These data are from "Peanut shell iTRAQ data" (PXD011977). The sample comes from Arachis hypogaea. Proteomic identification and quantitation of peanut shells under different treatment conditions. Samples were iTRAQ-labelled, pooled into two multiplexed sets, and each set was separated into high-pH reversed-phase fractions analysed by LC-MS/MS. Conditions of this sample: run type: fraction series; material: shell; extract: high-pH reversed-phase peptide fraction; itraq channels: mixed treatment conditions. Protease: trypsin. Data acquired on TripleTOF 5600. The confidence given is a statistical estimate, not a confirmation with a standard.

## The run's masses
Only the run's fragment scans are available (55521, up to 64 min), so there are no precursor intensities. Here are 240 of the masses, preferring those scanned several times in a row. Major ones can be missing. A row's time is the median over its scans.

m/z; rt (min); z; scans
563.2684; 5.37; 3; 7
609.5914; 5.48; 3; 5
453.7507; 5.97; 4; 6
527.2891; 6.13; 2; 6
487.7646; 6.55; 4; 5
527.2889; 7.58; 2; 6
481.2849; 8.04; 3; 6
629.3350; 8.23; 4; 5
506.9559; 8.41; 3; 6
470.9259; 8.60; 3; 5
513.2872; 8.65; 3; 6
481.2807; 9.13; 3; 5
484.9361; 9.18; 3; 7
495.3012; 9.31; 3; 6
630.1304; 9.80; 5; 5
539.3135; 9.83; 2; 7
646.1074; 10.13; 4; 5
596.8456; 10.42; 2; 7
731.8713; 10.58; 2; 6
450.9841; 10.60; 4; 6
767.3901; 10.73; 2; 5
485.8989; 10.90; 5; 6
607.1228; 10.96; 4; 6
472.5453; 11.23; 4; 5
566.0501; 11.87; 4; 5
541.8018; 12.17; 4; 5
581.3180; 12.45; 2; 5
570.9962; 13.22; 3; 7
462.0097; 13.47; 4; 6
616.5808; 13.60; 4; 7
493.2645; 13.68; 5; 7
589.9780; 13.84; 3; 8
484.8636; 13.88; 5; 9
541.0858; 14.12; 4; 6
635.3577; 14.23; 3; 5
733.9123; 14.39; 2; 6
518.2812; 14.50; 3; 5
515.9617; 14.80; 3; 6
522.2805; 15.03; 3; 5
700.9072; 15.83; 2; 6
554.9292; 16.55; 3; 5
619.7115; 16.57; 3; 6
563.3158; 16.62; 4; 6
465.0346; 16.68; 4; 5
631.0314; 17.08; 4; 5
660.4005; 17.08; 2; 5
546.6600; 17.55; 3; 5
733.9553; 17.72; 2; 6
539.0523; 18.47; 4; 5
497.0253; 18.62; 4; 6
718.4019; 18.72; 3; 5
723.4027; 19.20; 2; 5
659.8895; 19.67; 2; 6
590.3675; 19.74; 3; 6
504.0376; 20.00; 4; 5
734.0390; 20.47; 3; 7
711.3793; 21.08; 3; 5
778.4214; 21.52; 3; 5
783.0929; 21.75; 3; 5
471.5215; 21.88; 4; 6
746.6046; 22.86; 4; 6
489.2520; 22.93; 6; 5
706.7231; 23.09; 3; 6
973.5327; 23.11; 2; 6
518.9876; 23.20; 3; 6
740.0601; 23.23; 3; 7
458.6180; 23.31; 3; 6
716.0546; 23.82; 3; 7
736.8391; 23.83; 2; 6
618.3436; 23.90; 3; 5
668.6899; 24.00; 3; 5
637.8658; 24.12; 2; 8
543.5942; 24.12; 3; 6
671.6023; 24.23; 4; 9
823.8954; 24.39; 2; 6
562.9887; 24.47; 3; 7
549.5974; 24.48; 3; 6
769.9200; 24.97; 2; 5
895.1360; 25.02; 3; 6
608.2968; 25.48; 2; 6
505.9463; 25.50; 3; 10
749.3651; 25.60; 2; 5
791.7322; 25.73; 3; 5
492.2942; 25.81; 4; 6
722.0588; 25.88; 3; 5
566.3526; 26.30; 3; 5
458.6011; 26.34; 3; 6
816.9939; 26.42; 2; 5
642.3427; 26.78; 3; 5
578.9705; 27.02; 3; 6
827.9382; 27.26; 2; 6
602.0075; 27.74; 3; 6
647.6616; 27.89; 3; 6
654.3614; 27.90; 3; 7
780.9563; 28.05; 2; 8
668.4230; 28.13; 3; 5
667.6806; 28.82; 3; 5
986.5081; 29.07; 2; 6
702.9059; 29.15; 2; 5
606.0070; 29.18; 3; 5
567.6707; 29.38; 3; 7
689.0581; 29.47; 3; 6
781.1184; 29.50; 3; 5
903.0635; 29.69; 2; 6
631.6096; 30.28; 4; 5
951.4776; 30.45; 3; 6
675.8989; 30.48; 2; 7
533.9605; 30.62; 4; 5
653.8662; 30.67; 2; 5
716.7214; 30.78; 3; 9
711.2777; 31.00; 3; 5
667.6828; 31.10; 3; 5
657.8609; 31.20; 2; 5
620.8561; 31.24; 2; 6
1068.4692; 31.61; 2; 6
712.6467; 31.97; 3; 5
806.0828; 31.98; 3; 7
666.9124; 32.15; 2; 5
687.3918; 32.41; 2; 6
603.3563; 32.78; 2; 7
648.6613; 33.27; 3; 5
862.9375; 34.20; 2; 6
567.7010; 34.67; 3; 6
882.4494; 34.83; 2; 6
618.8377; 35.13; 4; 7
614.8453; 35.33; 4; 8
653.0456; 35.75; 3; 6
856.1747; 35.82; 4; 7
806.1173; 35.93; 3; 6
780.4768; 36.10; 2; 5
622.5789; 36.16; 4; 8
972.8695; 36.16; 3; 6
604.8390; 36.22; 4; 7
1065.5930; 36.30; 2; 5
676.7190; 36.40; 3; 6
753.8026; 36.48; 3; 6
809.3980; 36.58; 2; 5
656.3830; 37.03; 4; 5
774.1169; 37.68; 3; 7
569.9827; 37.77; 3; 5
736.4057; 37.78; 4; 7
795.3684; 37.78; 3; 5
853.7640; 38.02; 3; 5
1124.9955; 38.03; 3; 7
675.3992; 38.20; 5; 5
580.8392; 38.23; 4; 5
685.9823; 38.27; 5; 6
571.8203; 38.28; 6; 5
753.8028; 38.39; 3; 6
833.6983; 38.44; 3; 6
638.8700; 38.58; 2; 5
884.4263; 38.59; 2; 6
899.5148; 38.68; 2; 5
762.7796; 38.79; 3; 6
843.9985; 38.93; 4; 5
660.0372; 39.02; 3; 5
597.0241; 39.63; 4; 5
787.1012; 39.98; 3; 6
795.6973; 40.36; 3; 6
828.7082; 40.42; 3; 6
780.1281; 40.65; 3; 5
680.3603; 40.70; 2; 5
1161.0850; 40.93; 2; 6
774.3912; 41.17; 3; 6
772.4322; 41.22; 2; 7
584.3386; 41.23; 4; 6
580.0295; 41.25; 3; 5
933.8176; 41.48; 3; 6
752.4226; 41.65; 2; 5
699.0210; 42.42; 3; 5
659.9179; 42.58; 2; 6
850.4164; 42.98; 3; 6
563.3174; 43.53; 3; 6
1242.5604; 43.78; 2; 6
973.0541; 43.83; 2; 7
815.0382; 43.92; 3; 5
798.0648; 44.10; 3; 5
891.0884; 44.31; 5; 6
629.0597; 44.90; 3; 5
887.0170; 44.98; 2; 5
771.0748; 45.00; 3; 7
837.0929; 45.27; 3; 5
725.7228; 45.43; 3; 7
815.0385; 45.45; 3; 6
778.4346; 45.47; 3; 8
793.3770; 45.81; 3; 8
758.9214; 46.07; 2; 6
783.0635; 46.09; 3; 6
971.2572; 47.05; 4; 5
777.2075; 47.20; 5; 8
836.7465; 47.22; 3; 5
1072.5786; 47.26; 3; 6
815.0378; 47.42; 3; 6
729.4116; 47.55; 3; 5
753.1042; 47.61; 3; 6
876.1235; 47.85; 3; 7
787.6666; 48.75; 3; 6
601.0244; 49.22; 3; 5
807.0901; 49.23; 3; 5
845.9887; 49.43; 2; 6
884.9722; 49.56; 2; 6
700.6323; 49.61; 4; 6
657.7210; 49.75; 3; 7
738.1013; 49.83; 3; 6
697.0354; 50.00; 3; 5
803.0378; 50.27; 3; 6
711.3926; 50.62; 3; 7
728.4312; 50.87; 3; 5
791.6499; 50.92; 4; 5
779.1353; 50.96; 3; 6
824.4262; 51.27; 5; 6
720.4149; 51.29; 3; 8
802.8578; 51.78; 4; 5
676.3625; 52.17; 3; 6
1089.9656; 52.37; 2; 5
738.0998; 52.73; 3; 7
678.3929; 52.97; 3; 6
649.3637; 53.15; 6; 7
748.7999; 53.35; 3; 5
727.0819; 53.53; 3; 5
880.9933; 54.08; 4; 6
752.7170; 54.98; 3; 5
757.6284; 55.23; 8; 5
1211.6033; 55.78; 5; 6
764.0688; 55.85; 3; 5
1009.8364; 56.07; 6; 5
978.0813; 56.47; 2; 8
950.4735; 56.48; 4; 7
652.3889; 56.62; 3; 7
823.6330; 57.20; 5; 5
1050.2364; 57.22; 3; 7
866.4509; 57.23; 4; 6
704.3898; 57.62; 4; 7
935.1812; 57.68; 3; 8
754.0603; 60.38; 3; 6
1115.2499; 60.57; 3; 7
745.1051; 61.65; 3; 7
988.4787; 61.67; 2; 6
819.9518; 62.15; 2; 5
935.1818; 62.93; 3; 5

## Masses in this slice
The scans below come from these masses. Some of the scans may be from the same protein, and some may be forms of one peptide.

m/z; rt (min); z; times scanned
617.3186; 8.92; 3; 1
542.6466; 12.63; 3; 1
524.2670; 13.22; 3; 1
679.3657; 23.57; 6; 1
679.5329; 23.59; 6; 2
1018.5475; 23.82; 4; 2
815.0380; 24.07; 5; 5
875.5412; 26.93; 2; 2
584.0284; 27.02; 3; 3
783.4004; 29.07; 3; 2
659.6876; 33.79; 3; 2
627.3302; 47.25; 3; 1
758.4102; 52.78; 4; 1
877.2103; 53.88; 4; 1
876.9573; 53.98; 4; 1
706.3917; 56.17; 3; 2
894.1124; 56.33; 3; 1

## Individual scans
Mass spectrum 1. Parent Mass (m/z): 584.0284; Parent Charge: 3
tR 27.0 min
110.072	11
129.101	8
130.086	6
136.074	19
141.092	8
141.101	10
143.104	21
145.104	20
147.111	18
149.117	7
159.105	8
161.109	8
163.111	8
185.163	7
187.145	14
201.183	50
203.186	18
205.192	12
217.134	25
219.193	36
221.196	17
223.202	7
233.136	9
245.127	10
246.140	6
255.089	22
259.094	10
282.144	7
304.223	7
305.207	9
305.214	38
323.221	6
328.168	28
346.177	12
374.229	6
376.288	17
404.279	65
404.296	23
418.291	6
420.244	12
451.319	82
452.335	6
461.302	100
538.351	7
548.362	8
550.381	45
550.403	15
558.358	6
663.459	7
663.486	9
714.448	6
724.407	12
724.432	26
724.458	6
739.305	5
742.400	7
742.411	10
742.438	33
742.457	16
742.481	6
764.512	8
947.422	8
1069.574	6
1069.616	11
What it could be:
  [+304.2054]-VGPPSPFTIVK[+304.2054], near certain
Interpreted peaks:
y1	451.319
y2	550.381
y3	663.459
y4	764.512
b1	404.279
b2	461.302
b3	558.358
b5	742.438
b5-H2O	724.432
b8-H2O	1069.616
a1	376.288
internal PPS	282.144
internal PFT	346.177
tag ion	305.214

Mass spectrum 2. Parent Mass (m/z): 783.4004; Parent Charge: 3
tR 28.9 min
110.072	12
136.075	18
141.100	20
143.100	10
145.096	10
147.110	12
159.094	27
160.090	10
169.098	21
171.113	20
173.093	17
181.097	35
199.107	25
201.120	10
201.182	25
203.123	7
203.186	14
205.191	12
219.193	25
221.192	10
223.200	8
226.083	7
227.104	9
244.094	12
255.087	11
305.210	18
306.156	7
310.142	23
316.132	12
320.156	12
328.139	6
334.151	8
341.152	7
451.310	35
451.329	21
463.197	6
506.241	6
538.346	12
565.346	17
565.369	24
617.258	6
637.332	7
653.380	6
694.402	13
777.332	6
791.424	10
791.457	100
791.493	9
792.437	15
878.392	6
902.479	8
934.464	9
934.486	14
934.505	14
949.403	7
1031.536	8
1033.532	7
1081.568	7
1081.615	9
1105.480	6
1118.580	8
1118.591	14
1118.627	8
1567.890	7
What it could be:
  TAFWENEAPALPTEPENK[+304.2054], near certain
Interpreted peaks:
y1	451.310
y2	565.369
y3	694.402
y4	791.457
y7	1118.591
b2	173.093
b3	320.156
b4	506.241
b8	949.403
y5-H2O	902.479
y12-H2O++	791.424
a2	145.096
internal FWE	463.197
Imm-W	159.094
tag ion	305.210

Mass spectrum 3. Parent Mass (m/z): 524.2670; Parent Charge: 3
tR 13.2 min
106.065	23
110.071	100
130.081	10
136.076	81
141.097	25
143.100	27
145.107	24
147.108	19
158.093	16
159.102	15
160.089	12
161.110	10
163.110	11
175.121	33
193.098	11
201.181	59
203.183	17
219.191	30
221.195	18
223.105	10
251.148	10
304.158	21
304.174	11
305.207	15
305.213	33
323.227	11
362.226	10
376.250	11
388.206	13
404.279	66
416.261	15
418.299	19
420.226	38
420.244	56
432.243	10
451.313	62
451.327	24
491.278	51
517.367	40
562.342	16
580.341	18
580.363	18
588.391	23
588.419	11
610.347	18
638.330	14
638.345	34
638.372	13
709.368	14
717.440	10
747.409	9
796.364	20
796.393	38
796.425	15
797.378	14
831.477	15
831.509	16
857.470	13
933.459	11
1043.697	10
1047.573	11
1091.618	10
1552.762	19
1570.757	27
What it could be:
  [+304.2054]-DAFHSYIEER, near certain
Interpreted peaks:
y1	175.121
y2	304.158
y5	709.368
y6	796.393
y7	933.459
b1	420.244
b2	491.278
b3	638.345
b4++	388.206
y1-NH3	158.093
a3	610.347
Imm-H	110.071
Imm-Y	136.076
tag ion	305.213

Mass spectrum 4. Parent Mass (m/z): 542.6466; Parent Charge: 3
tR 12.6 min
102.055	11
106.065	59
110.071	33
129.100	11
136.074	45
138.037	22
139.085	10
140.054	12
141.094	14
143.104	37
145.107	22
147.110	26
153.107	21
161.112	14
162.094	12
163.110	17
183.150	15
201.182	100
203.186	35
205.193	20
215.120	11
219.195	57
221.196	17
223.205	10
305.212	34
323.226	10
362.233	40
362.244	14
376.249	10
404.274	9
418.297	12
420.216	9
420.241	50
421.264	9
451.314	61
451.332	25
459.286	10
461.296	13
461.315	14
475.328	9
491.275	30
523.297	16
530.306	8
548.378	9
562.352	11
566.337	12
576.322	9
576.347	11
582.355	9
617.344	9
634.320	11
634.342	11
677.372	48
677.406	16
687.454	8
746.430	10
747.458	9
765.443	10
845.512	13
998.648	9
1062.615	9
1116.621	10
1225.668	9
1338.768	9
What it could be:
  [+304.2054]-GLSDLAGEQK[+304.2054], very likely
Interpreted peaks:
y1	451.314
y4	765.443
y8++	576.322
b1	362.233
b3	562.352
b4	677.372
Imm-E	102.055
tag ion	305.212

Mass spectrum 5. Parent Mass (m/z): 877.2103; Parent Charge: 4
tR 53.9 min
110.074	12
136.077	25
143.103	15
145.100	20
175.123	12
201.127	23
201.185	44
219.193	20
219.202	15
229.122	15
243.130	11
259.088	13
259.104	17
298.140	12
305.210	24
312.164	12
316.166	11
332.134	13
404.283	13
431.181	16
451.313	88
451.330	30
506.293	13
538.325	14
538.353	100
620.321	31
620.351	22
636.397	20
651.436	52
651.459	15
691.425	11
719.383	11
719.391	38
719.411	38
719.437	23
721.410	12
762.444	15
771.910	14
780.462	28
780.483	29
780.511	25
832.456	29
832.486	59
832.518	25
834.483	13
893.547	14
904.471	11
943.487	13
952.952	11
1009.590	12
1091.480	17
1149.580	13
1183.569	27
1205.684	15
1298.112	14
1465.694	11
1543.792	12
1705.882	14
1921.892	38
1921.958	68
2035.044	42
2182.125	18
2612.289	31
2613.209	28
What it could be:
  [+304.2054]-SNNVIPQFHSNYTDLFDSLDIELSK[+304.2054] picked at isotope +1, likely
  [+304.2054]-SNNVIPQFHSN[+0.9840]YTDLFDSLDIELSK[+304.2054], long shot
A deamidated peptide is hard to tell from a heavier isotope of the unmodified one.
Interpreted peaks under the best match:
y1	451.313
y2	538.353
y3	651.436
y4	780.483
y5	893.547
b2	506.293
b3	620.321
b4	719.391
b5	832.486
b11++	771.910
b12	1705.882
b14	1921.958
b15	2035.044
b16	2182.125
b20	2612.289
b14-NH3++	952.952
b18-H2O++	1183.569
b20-NH3++	1298.112
internal SL	201.127
internal DSLD	431.181
Imm-H	110.074
Imm-Y	136.077

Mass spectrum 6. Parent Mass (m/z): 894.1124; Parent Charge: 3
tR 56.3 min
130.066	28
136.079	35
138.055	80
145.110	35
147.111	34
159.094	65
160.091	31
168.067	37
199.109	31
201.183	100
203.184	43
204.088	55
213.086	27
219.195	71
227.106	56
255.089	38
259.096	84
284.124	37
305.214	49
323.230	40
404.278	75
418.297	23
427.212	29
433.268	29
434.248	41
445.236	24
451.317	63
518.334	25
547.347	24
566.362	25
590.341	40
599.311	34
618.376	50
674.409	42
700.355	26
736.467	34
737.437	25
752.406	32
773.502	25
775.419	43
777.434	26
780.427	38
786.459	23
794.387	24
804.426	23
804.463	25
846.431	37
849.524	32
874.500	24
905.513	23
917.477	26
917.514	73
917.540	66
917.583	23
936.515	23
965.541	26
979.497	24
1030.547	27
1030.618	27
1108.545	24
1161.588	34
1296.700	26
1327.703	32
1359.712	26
What it could be:
  [+304.2054]-EEHNSIFMLNDDGTANHK[+304.2054], toss-up
Interpreted peaks:
y1	451.317
y5	874.500
b1	434.248
b3	700.355
b7	1161.588
tag ion	305.214

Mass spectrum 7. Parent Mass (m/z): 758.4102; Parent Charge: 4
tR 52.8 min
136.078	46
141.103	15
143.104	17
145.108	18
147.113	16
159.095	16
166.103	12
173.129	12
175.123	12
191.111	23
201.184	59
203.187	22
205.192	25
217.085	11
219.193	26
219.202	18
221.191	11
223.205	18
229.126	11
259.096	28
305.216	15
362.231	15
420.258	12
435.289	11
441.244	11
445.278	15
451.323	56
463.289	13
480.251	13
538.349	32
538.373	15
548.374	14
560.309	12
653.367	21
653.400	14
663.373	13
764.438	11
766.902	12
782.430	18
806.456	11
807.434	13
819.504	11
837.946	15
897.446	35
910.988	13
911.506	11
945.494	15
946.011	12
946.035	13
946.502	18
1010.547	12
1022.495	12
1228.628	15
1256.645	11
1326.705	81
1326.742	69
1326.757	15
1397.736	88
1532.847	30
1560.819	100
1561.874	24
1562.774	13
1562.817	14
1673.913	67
What it could be:
  [+304.2054]-GTPMRPGPIDAYLFSLIDEDSK[+304.2054], near certain
Interpreted peaks:
y1	451.323
y2	538.349
y3	653.367
y4	782.430
y5	897.446
y6	1010.547
b1	362.231
b2	463.289
b10	1326.705
b11	1397.736
b12	1560.819
b13	1673.913
b14++	910.988
b2-H2O	445.278
b15-H2O++	945.494
a2	435.289
Imm-Y	136.078

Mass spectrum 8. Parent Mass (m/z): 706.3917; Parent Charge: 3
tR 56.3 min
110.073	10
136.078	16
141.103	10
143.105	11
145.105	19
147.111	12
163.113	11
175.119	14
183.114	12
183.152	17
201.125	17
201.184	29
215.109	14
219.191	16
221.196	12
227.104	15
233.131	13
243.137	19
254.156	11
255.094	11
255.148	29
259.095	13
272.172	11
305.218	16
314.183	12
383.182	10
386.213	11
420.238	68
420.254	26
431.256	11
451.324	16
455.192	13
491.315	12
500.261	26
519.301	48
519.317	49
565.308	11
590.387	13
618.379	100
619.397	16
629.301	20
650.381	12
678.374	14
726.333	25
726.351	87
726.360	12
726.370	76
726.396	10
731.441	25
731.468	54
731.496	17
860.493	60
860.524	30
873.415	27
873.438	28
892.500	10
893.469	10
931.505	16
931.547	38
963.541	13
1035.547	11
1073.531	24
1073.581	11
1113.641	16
What it could be:
  [+304.2054]-DVVIEALSLFPENNPR, toss-up
  [+304.2054]-DVVLEALSLFPENNPR, toss-up
Leucine and isoleucine cannot be told apart here.
Interpreted peaks under the best match:
y1	175.119
y2	272.172
y3	386.213
y4	500.261
y5	629.301
y6	726.351
y7	873.415
y9	1073.531
b1	420.238
b2	519.301
b3	618.379
b4	731.468
b5	860.493
b6	931.547
y2-NH3	255.148
b8-H2O	1113.641
a2	491.315
a3	590.387
internal PE	227.104

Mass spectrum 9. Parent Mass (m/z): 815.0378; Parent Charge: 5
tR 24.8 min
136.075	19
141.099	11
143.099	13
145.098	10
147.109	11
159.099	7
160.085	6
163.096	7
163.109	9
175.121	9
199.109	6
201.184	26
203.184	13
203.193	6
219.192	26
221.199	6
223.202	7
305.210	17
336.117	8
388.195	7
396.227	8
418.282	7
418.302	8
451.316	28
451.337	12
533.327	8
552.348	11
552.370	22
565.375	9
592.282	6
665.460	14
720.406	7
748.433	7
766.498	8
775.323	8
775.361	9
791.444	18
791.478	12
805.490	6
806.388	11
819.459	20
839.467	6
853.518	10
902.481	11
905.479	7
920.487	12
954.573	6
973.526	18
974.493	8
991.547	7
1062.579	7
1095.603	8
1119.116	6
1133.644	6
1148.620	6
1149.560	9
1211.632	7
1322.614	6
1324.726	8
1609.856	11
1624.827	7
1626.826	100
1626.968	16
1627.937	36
What it could be:
  [+304.2054]-LSENATAAASIEVENK[+304.2054]PSETSAIASAEPENK[+304.2054], very likely
Interpreted peaks:
y1	451.316
y4	791.444
y4++	396.227
y26++	1626.826
b1	418.302
b5	819.459
b6	920.487
b7	991.547
b8	1062.579
b16++	1119.116
b6-H2O	902.481
b7-H2O	973.526
b7-NH3	974.493
tag ion	305.210

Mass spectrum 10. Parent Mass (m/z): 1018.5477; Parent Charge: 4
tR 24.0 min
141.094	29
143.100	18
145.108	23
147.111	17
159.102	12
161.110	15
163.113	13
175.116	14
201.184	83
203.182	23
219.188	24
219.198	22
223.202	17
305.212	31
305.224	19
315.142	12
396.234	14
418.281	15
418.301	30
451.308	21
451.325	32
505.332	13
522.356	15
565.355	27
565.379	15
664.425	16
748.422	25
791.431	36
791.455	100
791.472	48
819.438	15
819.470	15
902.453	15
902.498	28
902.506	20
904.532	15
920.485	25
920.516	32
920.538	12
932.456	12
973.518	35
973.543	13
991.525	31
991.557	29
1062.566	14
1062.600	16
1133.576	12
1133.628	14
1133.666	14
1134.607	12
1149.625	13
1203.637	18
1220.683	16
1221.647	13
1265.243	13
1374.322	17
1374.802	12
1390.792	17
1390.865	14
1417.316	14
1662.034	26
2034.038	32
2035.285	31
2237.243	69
Same neutral mass as scan 9, at another charge. Recurring here: scan 9's b1, b6, b7, b8, y1, y4 and y4++.
What it could be:
  [+304.2054]-LSENATAAASIEVENK[+304.2054]PSETSAIASAEPENK[+304.2054], very likely
Interpreted peaks:
y1	451.325
y2	565.355
y4	791.455
y4++	396.234
y8	1149.625
b1	418.301
b2	505.332
b4	748.422
b5	819.438
b6	920.485
b7	991.525
b8	1062.566
b9	1133.628
b16	2237.243
b6-H2O	902.498
b7-H2O	973.518
b10-NH3	1203.637
tag ion	305.212

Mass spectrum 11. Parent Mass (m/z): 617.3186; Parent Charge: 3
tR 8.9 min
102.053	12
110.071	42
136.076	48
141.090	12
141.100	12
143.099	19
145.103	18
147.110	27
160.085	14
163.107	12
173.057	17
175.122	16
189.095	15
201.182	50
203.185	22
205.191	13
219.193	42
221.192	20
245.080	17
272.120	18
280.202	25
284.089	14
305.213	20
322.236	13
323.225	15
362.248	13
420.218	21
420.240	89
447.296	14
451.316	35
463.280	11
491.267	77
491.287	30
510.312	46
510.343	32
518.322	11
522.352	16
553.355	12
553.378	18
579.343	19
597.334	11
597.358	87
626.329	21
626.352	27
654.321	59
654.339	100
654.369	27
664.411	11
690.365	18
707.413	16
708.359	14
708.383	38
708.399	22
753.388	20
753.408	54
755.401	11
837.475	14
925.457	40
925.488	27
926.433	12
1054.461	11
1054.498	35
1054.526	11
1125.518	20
What it could be:
  [+304.2054]-DFSVDGC[+57.0215]QWK[+304.2054], toss-up
Interpreted peaks:
y1	451.316
y4	925.488
b1	420.240
b3	654.339
b4	753.408
b6	925.457
tag ion	305.213

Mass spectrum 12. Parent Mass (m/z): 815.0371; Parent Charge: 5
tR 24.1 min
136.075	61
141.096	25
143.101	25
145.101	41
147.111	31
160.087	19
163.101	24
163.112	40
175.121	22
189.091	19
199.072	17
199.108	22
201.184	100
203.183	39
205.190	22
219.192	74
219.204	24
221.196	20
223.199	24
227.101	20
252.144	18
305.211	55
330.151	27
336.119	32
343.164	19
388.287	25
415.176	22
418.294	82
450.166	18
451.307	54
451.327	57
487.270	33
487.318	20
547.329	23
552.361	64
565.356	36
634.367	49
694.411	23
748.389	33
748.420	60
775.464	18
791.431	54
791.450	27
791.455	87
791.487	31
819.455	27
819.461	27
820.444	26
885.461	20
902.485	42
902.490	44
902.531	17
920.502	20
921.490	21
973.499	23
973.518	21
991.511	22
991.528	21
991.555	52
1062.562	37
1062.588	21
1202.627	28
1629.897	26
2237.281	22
Same precursor as scan 9. The peaks in common include that scan's b1, b5, b6, b7, b8, y1 and y4.
What it could be:
  [+304.2054]-LSENATAAASIEVENK[+304.2054]PSETSAIASAEPENK[+304.2054], very likely
Interpreted peaks:
y1	451.327
y2	565.356
y3	694.411
y4	791.455
b1	418.294
b3	634.367
b4	748.420
b5	819.455
b6	920.502
b7	991.528
b8	1062.562
y6-H2O++	487.270
b2-H2O	487.318
b6-H2O	902.490
b7-H2O	973.518
b10-H2O	1202.627
internal VEN	343.164
internal VENK[+304.2054]	775.464
tag ion	305.211

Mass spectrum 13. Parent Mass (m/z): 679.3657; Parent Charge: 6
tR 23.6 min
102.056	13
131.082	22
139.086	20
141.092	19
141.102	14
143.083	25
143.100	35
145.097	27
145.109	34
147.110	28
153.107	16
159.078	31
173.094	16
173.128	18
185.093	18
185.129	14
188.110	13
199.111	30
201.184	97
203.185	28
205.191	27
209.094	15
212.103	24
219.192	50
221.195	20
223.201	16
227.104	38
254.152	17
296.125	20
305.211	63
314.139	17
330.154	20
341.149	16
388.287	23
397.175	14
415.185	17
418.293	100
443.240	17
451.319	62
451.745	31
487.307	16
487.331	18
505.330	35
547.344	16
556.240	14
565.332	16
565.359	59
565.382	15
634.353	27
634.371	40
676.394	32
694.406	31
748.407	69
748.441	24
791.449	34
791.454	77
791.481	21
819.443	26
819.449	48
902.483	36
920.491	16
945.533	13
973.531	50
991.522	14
Same neutral mass as scan 12, in a different charge state. Shared peaks include that scan's b4, b5, b6, b7, y1, y2, y3 and y4.
What it could be:
  [+304.2054]-LSENATAAASIEVENK[+304.2054]PSETSAIASAEPENK[+304.2054], very likely
Interpreted peaks:
y1	451.319
y2	565.359
y3	694.406
y4	791.454
b1	418.293
b2	505.330
b3	634.371
b4	748.407
b5	819.449
b6	920.491
b7	991.522
y3-H2O	676.394
y5-H2O++	451.745
b6-H2O	902.483
b7-H2O	973.531
tag ion	305.211

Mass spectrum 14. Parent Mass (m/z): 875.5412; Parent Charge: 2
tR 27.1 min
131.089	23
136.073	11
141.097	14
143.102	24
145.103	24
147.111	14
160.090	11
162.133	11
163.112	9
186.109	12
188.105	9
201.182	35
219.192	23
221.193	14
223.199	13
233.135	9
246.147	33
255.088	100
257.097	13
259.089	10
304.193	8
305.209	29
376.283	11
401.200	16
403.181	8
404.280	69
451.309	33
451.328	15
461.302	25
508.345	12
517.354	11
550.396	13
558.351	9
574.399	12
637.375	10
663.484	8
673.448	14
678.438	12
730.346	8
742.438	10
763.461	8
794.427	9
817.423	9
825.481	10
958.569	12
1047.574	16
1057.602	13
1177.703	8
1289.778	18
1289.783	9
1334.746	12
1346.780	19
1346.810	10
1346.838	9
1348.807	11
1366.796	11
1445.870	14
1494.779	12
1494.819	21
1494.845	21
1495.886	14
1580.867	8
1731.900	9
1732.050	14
The same neutral mass as scan 1, at another charge and at about the same time. Recurring here: scan 1's b1, b2, b3 and b5.
What it could be:
  [+304.2054]-VGPPSPFTIVK[+304.2054], near certain
Interpreted peaks:
y2	550.396
y9	1289.778
y10	1346.810
b1	404.280
b2	461.302
b3	558.351
b5	742.438
a1	376.283

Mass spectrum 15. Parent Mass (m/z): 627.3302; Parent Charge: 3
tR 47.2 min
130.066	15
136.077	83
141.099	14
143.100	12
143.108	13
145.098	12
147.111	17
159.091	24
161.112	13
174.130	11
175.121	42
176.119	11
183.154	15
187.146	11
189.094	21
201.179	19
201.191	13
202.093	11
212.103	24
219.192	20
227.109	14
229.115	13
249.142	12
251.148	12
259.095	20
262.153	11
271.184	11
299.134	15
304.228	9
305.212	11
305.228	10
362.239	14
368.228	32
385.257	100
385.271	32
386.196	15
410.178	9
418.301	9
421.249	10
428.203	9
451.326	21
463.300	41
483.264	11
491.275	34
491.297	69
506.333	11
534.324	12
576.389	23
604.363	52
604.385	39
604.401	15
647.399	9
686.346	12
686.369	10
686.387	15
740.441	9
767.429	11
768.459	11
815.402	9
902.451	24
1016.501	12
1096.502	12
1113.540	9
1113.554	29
What it could be:
  [+304.2054]-WLYPNSEWDPLR, near certain
Interpreted peaks:
y1	175.121
y3	385.257
y5	686.369
y6	815.402
y7	902.451
y8	1016.501
y9	1113.540
b1	491.297
b2	604.385
b3	767.429
y2-NH3	271.184
y3-NH3	368.228
y4-NH3	483.264
y9-NH3	1096.502
y11-H2O++	686.346
a1	463.300
a2	576.389
internal PN	212.103
Imm-Y	136.077
Imm-W	159.091

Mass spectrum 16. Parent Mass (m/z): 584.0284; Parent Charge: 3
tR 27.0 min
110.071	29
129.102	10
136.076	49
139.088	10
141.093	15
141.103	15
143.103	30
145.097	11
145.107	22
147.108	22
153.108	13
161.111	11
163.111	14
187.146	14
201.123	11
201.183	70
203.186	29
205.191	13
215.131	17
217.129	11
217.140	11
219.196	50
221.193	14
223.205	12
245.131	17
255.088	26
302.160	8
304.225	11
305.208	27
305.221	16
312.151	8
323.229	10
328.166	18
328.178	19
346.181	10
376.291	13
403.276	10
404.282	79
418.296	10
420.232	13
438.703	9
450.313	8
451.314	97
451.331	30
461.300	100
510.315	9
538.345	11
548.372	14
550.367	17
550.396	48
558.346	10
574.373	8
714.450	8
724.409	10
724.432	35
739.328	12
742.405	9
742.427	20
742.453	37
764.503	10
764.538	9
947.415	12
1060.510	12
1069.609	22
The same precursor as scan 1 and at about the same time. Recurring here: that scan's b1, b2, b3, b5, y1 and y4.
What it could be:
  [+304.2054]-VGPPSPFTIVK[+304.2054], near certain
Interpreted peaks:
y1	451.314
y2	550.396
y4	764.503
b1	404.282
b2	461.300
b3	558.346
b5	742.427
b5-H2O	724.432
b8-H2O	1069.609
a1	376.291
tag ion	305.208

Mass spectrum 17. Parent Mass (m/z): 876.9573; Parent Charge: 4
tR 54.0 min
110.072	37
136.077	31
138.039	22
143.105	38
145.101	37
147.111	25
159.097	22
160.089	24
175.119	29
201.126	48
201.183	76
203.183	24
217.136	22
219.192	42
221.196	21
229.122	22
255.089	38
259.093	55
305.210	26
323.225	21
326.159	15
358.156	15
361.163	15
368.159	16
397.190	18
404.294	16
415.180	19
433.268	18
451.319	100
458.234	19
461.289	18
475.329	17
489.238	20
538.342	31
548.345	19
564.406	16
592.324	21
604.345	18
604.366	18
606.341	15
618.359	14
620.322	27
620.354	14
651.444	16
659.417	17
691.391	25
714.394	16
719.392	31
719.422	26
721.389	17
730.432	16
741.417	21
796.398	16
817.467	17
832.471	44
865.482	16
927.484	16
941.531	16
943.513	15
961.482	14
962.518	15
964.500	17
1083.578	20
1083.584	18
What it could be:
  [+304.2054]-SNNVIPQFHSNYTDLFDSLDIELSK[+304.2054], very likely
Interpreted peaks:
y1	451.319
y2	538.342
y3	651.444
y22+++	962.518
b3	620.322
b4	719.392
b5	832.471
b14++	961.482
a3	592.324
Imm-H	110.072
Imm-Y	136.077
tag ion	305.210

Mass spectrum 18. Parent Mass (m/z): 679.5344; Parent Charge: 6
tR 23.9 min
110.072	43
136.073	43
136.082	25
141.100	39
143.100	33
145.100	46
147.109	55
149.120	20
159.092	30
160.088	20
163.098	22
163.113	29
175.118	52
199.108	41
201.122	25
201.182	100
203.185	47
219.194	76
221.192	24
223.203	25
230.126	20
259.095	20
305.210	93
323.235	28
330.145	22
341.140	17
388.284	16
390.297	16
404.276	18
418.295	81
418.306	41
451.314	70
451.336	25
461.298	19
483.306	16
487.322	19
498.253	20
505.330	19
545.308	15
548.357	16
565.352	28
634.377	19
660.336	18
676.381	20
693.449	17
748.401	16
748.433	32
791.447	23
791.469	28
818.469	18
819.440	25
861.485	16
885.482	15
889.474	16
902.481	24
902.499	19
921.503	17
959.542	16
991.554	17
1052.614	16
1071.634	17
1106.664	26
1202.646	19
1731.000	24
What it could be:
  [+304.2054]-LSENATAAASIEVENK[+304.2054]PSETSAIASAEPENK[+304.2054] picked at isotope +1, likely
  [+304.2054]-LSENATAAASIEVEN[+0.9840]K[+304.2054]PSETSAIASAEPENK[+304.2054], long shot
A deamidated peptide is hard to tell from a heavier isotope of the unmodified one.
Interpreted peaks under the best match:
y1	451.314
y2	565.352
y4	791.447
b1	418.295
b2	505.330
b3	634.377
b4	748.401
b5	819.440
b7	991.554
y3-H2O	676.381
b2-H2O	487.322
b6-H2O	902.481
b10-H2O	1202.646
a1	390.297
internal PEN	341.140
tag ion	305.210

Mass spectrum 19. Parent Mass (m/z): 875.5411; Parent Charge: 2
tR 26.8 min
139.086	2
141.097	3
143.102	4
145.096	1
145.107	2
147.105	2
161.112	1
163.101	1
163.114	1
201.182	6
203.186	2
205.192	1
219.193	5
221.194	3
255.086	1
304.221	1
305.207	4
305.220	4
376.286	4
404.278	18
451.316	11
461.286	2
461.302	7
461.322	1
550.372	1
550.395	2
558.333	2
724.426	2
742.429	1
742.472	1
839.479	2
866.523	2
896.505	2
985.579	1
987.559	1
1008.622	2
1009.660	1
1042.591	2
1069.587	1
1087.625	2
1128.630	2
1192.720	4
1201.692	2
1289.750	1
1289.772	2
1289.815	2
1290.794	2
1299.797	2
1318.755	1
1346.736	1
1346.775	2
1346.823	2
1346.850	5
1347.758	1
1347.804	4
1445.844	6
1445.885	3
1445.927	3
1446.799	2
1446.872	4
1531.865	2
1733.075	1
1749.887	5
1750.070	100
The same precursor as scan 14 and at about the same time. The peaks in common include scan 14's b1, b2, b5, y2 and y9.
What it could be:
  [+304.2054]-VGPPSPFTIVK[+304.2054], near certain
Interpreted peaks:
y1	451.316
y2	550.395
y6	1008.622
y8	1192.720
y9	1289.772
y10	1346.775
b1	404.278
b2	461.302
b5	742.429
b6	839.479
b8	1087.625
b5-H2O	724.426
b8-H2O	1069.587
a1	376.286
parent-H2O++	866.523
parent	1750.070

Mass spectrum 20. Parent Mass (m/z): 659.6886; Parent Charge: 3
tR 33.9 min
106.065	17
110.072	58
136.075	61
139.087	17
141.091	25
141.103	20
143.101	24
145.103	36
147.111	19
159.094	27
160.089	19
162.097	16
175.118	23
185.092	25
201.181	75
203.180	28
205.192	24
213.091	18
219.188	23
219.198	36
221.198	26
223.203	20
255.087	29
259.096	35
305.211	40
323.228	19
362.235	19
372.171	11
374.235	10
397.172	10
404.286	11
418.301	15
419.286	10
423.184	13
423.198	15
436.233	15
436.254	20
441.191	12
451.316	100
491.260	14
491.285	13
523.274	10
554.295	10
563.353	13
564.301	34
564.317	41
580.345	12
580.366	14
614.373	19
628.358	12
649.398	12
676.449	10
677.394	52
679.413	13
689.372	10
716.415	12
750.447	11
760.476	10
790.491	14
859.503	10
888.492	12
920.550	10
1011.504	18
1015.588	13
What it could be:
  [+304.2054]-MQIIEEADEYK[+304.2054], near certain
Interpreted peaks:
y1	451.316
y2	614.373
b1	436.254
b2	564.317
b3	677.394
b4	790.491
a3	649.398
Imm-Y	136.075
tag ion	305.211

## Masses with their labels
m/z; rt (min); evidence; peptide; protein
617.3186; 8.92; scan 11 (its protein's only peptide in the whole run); [+304.2054]-DFSVDGC[+57.0215]QWK[+304.2054] (uncertain); Xyloglucan endotransglucosylase/hydrolase (A0A444Z7E8), if the peptide is right (rests on one peptide)
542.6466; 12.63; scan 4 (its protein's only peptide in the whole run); [+304.2054]-GLSDLAGEQK[+304.2054]; Bark storage protein A (A0A444XRU2) (rests on one peptide)
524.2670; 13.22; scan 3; [+304.2054]-DAFHSYIEER; Mitochondrial glycoprotein (A0A445C3F6)
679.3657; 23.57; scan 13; [+304.2054]-LSENATAAASIEVENK[+304.2054]PSETSAIASAEPENK[+304.2054]; HMA domain-containing protein (A0A445AH09)
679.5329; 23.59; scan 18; [+304.2054]-LSENATAAASIEVENK[+304.2054]PSETSAIASAEPENK[+304.2054] picked at isotope +1 (uncertain); HMA domain-containing protein (A0A445AH09)
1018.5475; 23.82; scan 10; [+304.2054]-LSENATAAASIEVENK[+304.2054]PSETSAIASAEPENK[+304.2054]; HMA domain-containing protein (A0A445AH09)
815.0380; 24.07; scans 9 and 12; [+304.2054]-LSENATAAASIEVENK[+304.2054]PSETSAIASAEPENK[+304.2054]; HMA domain-containing protein (A0A445AH09)
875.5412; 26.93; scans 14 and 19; [+304.2054]-VGPPSPFTIVK[+304.2054]; Mitochondrial glycoprotein (A0A445C3F6)
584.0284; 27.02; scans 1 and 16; [+304.2054]-VGPPSPFTIVK[+304.2054]; Mitochondrial glycoprotein (A0A445C3F6)
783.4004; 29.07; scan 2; TAFWENEAPALPTEPENK[+304.2054]; HMA domain-containing protein (A0A445AH09)
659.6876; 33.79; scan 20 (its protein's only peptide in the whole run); [+304.2054]-MQIIEEADEYK[+304.2054]; Clathrin light chain (A0A445EBD8) (rests on one peptide)
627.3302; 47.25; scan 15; [+304.2054]-WLYPNSEWDPLR; Acyl-activating enzyme 6 (A0A444YYL4)
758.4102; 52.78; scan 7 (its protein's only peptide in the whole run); [+304.2054]-GTPMRPGPIDAYLFSLIDEDSK[+304.2054]; glucan endo-1,3-beta-D-glucosidase (A0A444YUT7) (rests on one peptide)
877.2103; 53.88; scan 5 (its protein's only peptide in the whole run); [+304.2054]-SNNVIPQFHSNYTDLFDSLDIELSK[+304.2054] picked at isotope +1 (uncertain); Allene oxide synthase (A0A445CBQ5) (rests on one peptide)
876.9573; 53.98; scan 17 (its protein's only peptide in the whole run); [+304.2054]-SNNVIPQFHSNYTDLFDSLDIELSK[+304.2054]; Allene oxide synthase (A0A445CBQ5) (rests on one peptide)
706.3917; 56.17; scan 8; [+304.2054]-DVVIEALSLFPENNPR (I or L uncertain); Acyl-activating enzyme 6 (A0A444YYL4)
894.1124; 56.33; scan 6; [+304.2054]-EEHNSIFMLNDDGTANHK[+304.2054] (only a guess); CCHC-type domain-containing protein (A0A445BM46), if the peptide is right

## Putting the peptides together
- Scans 1, 3, 14, 16 and 19: 2 peptides of Mitochondrial glycoprotein (Ahy_A07g031283, A0A445C3F6). These scans cover residues 64-74 and 185-194 of its 237 residues.
- Scans 2, 9, 10, 12, 13 and 18: 2 peptides of HMA domain-containing protein (Ahy_B02g059710, A0A445AH09). These scans cover residues 65-113 of its 141 residues.
- Scans 8 and 15: 2 peptides of Acyl-activating enzyme 6 (Ahy_B05g074353, A0A444YYL4). These scans cover residues 123-138 and 178-189 of its 558 residues.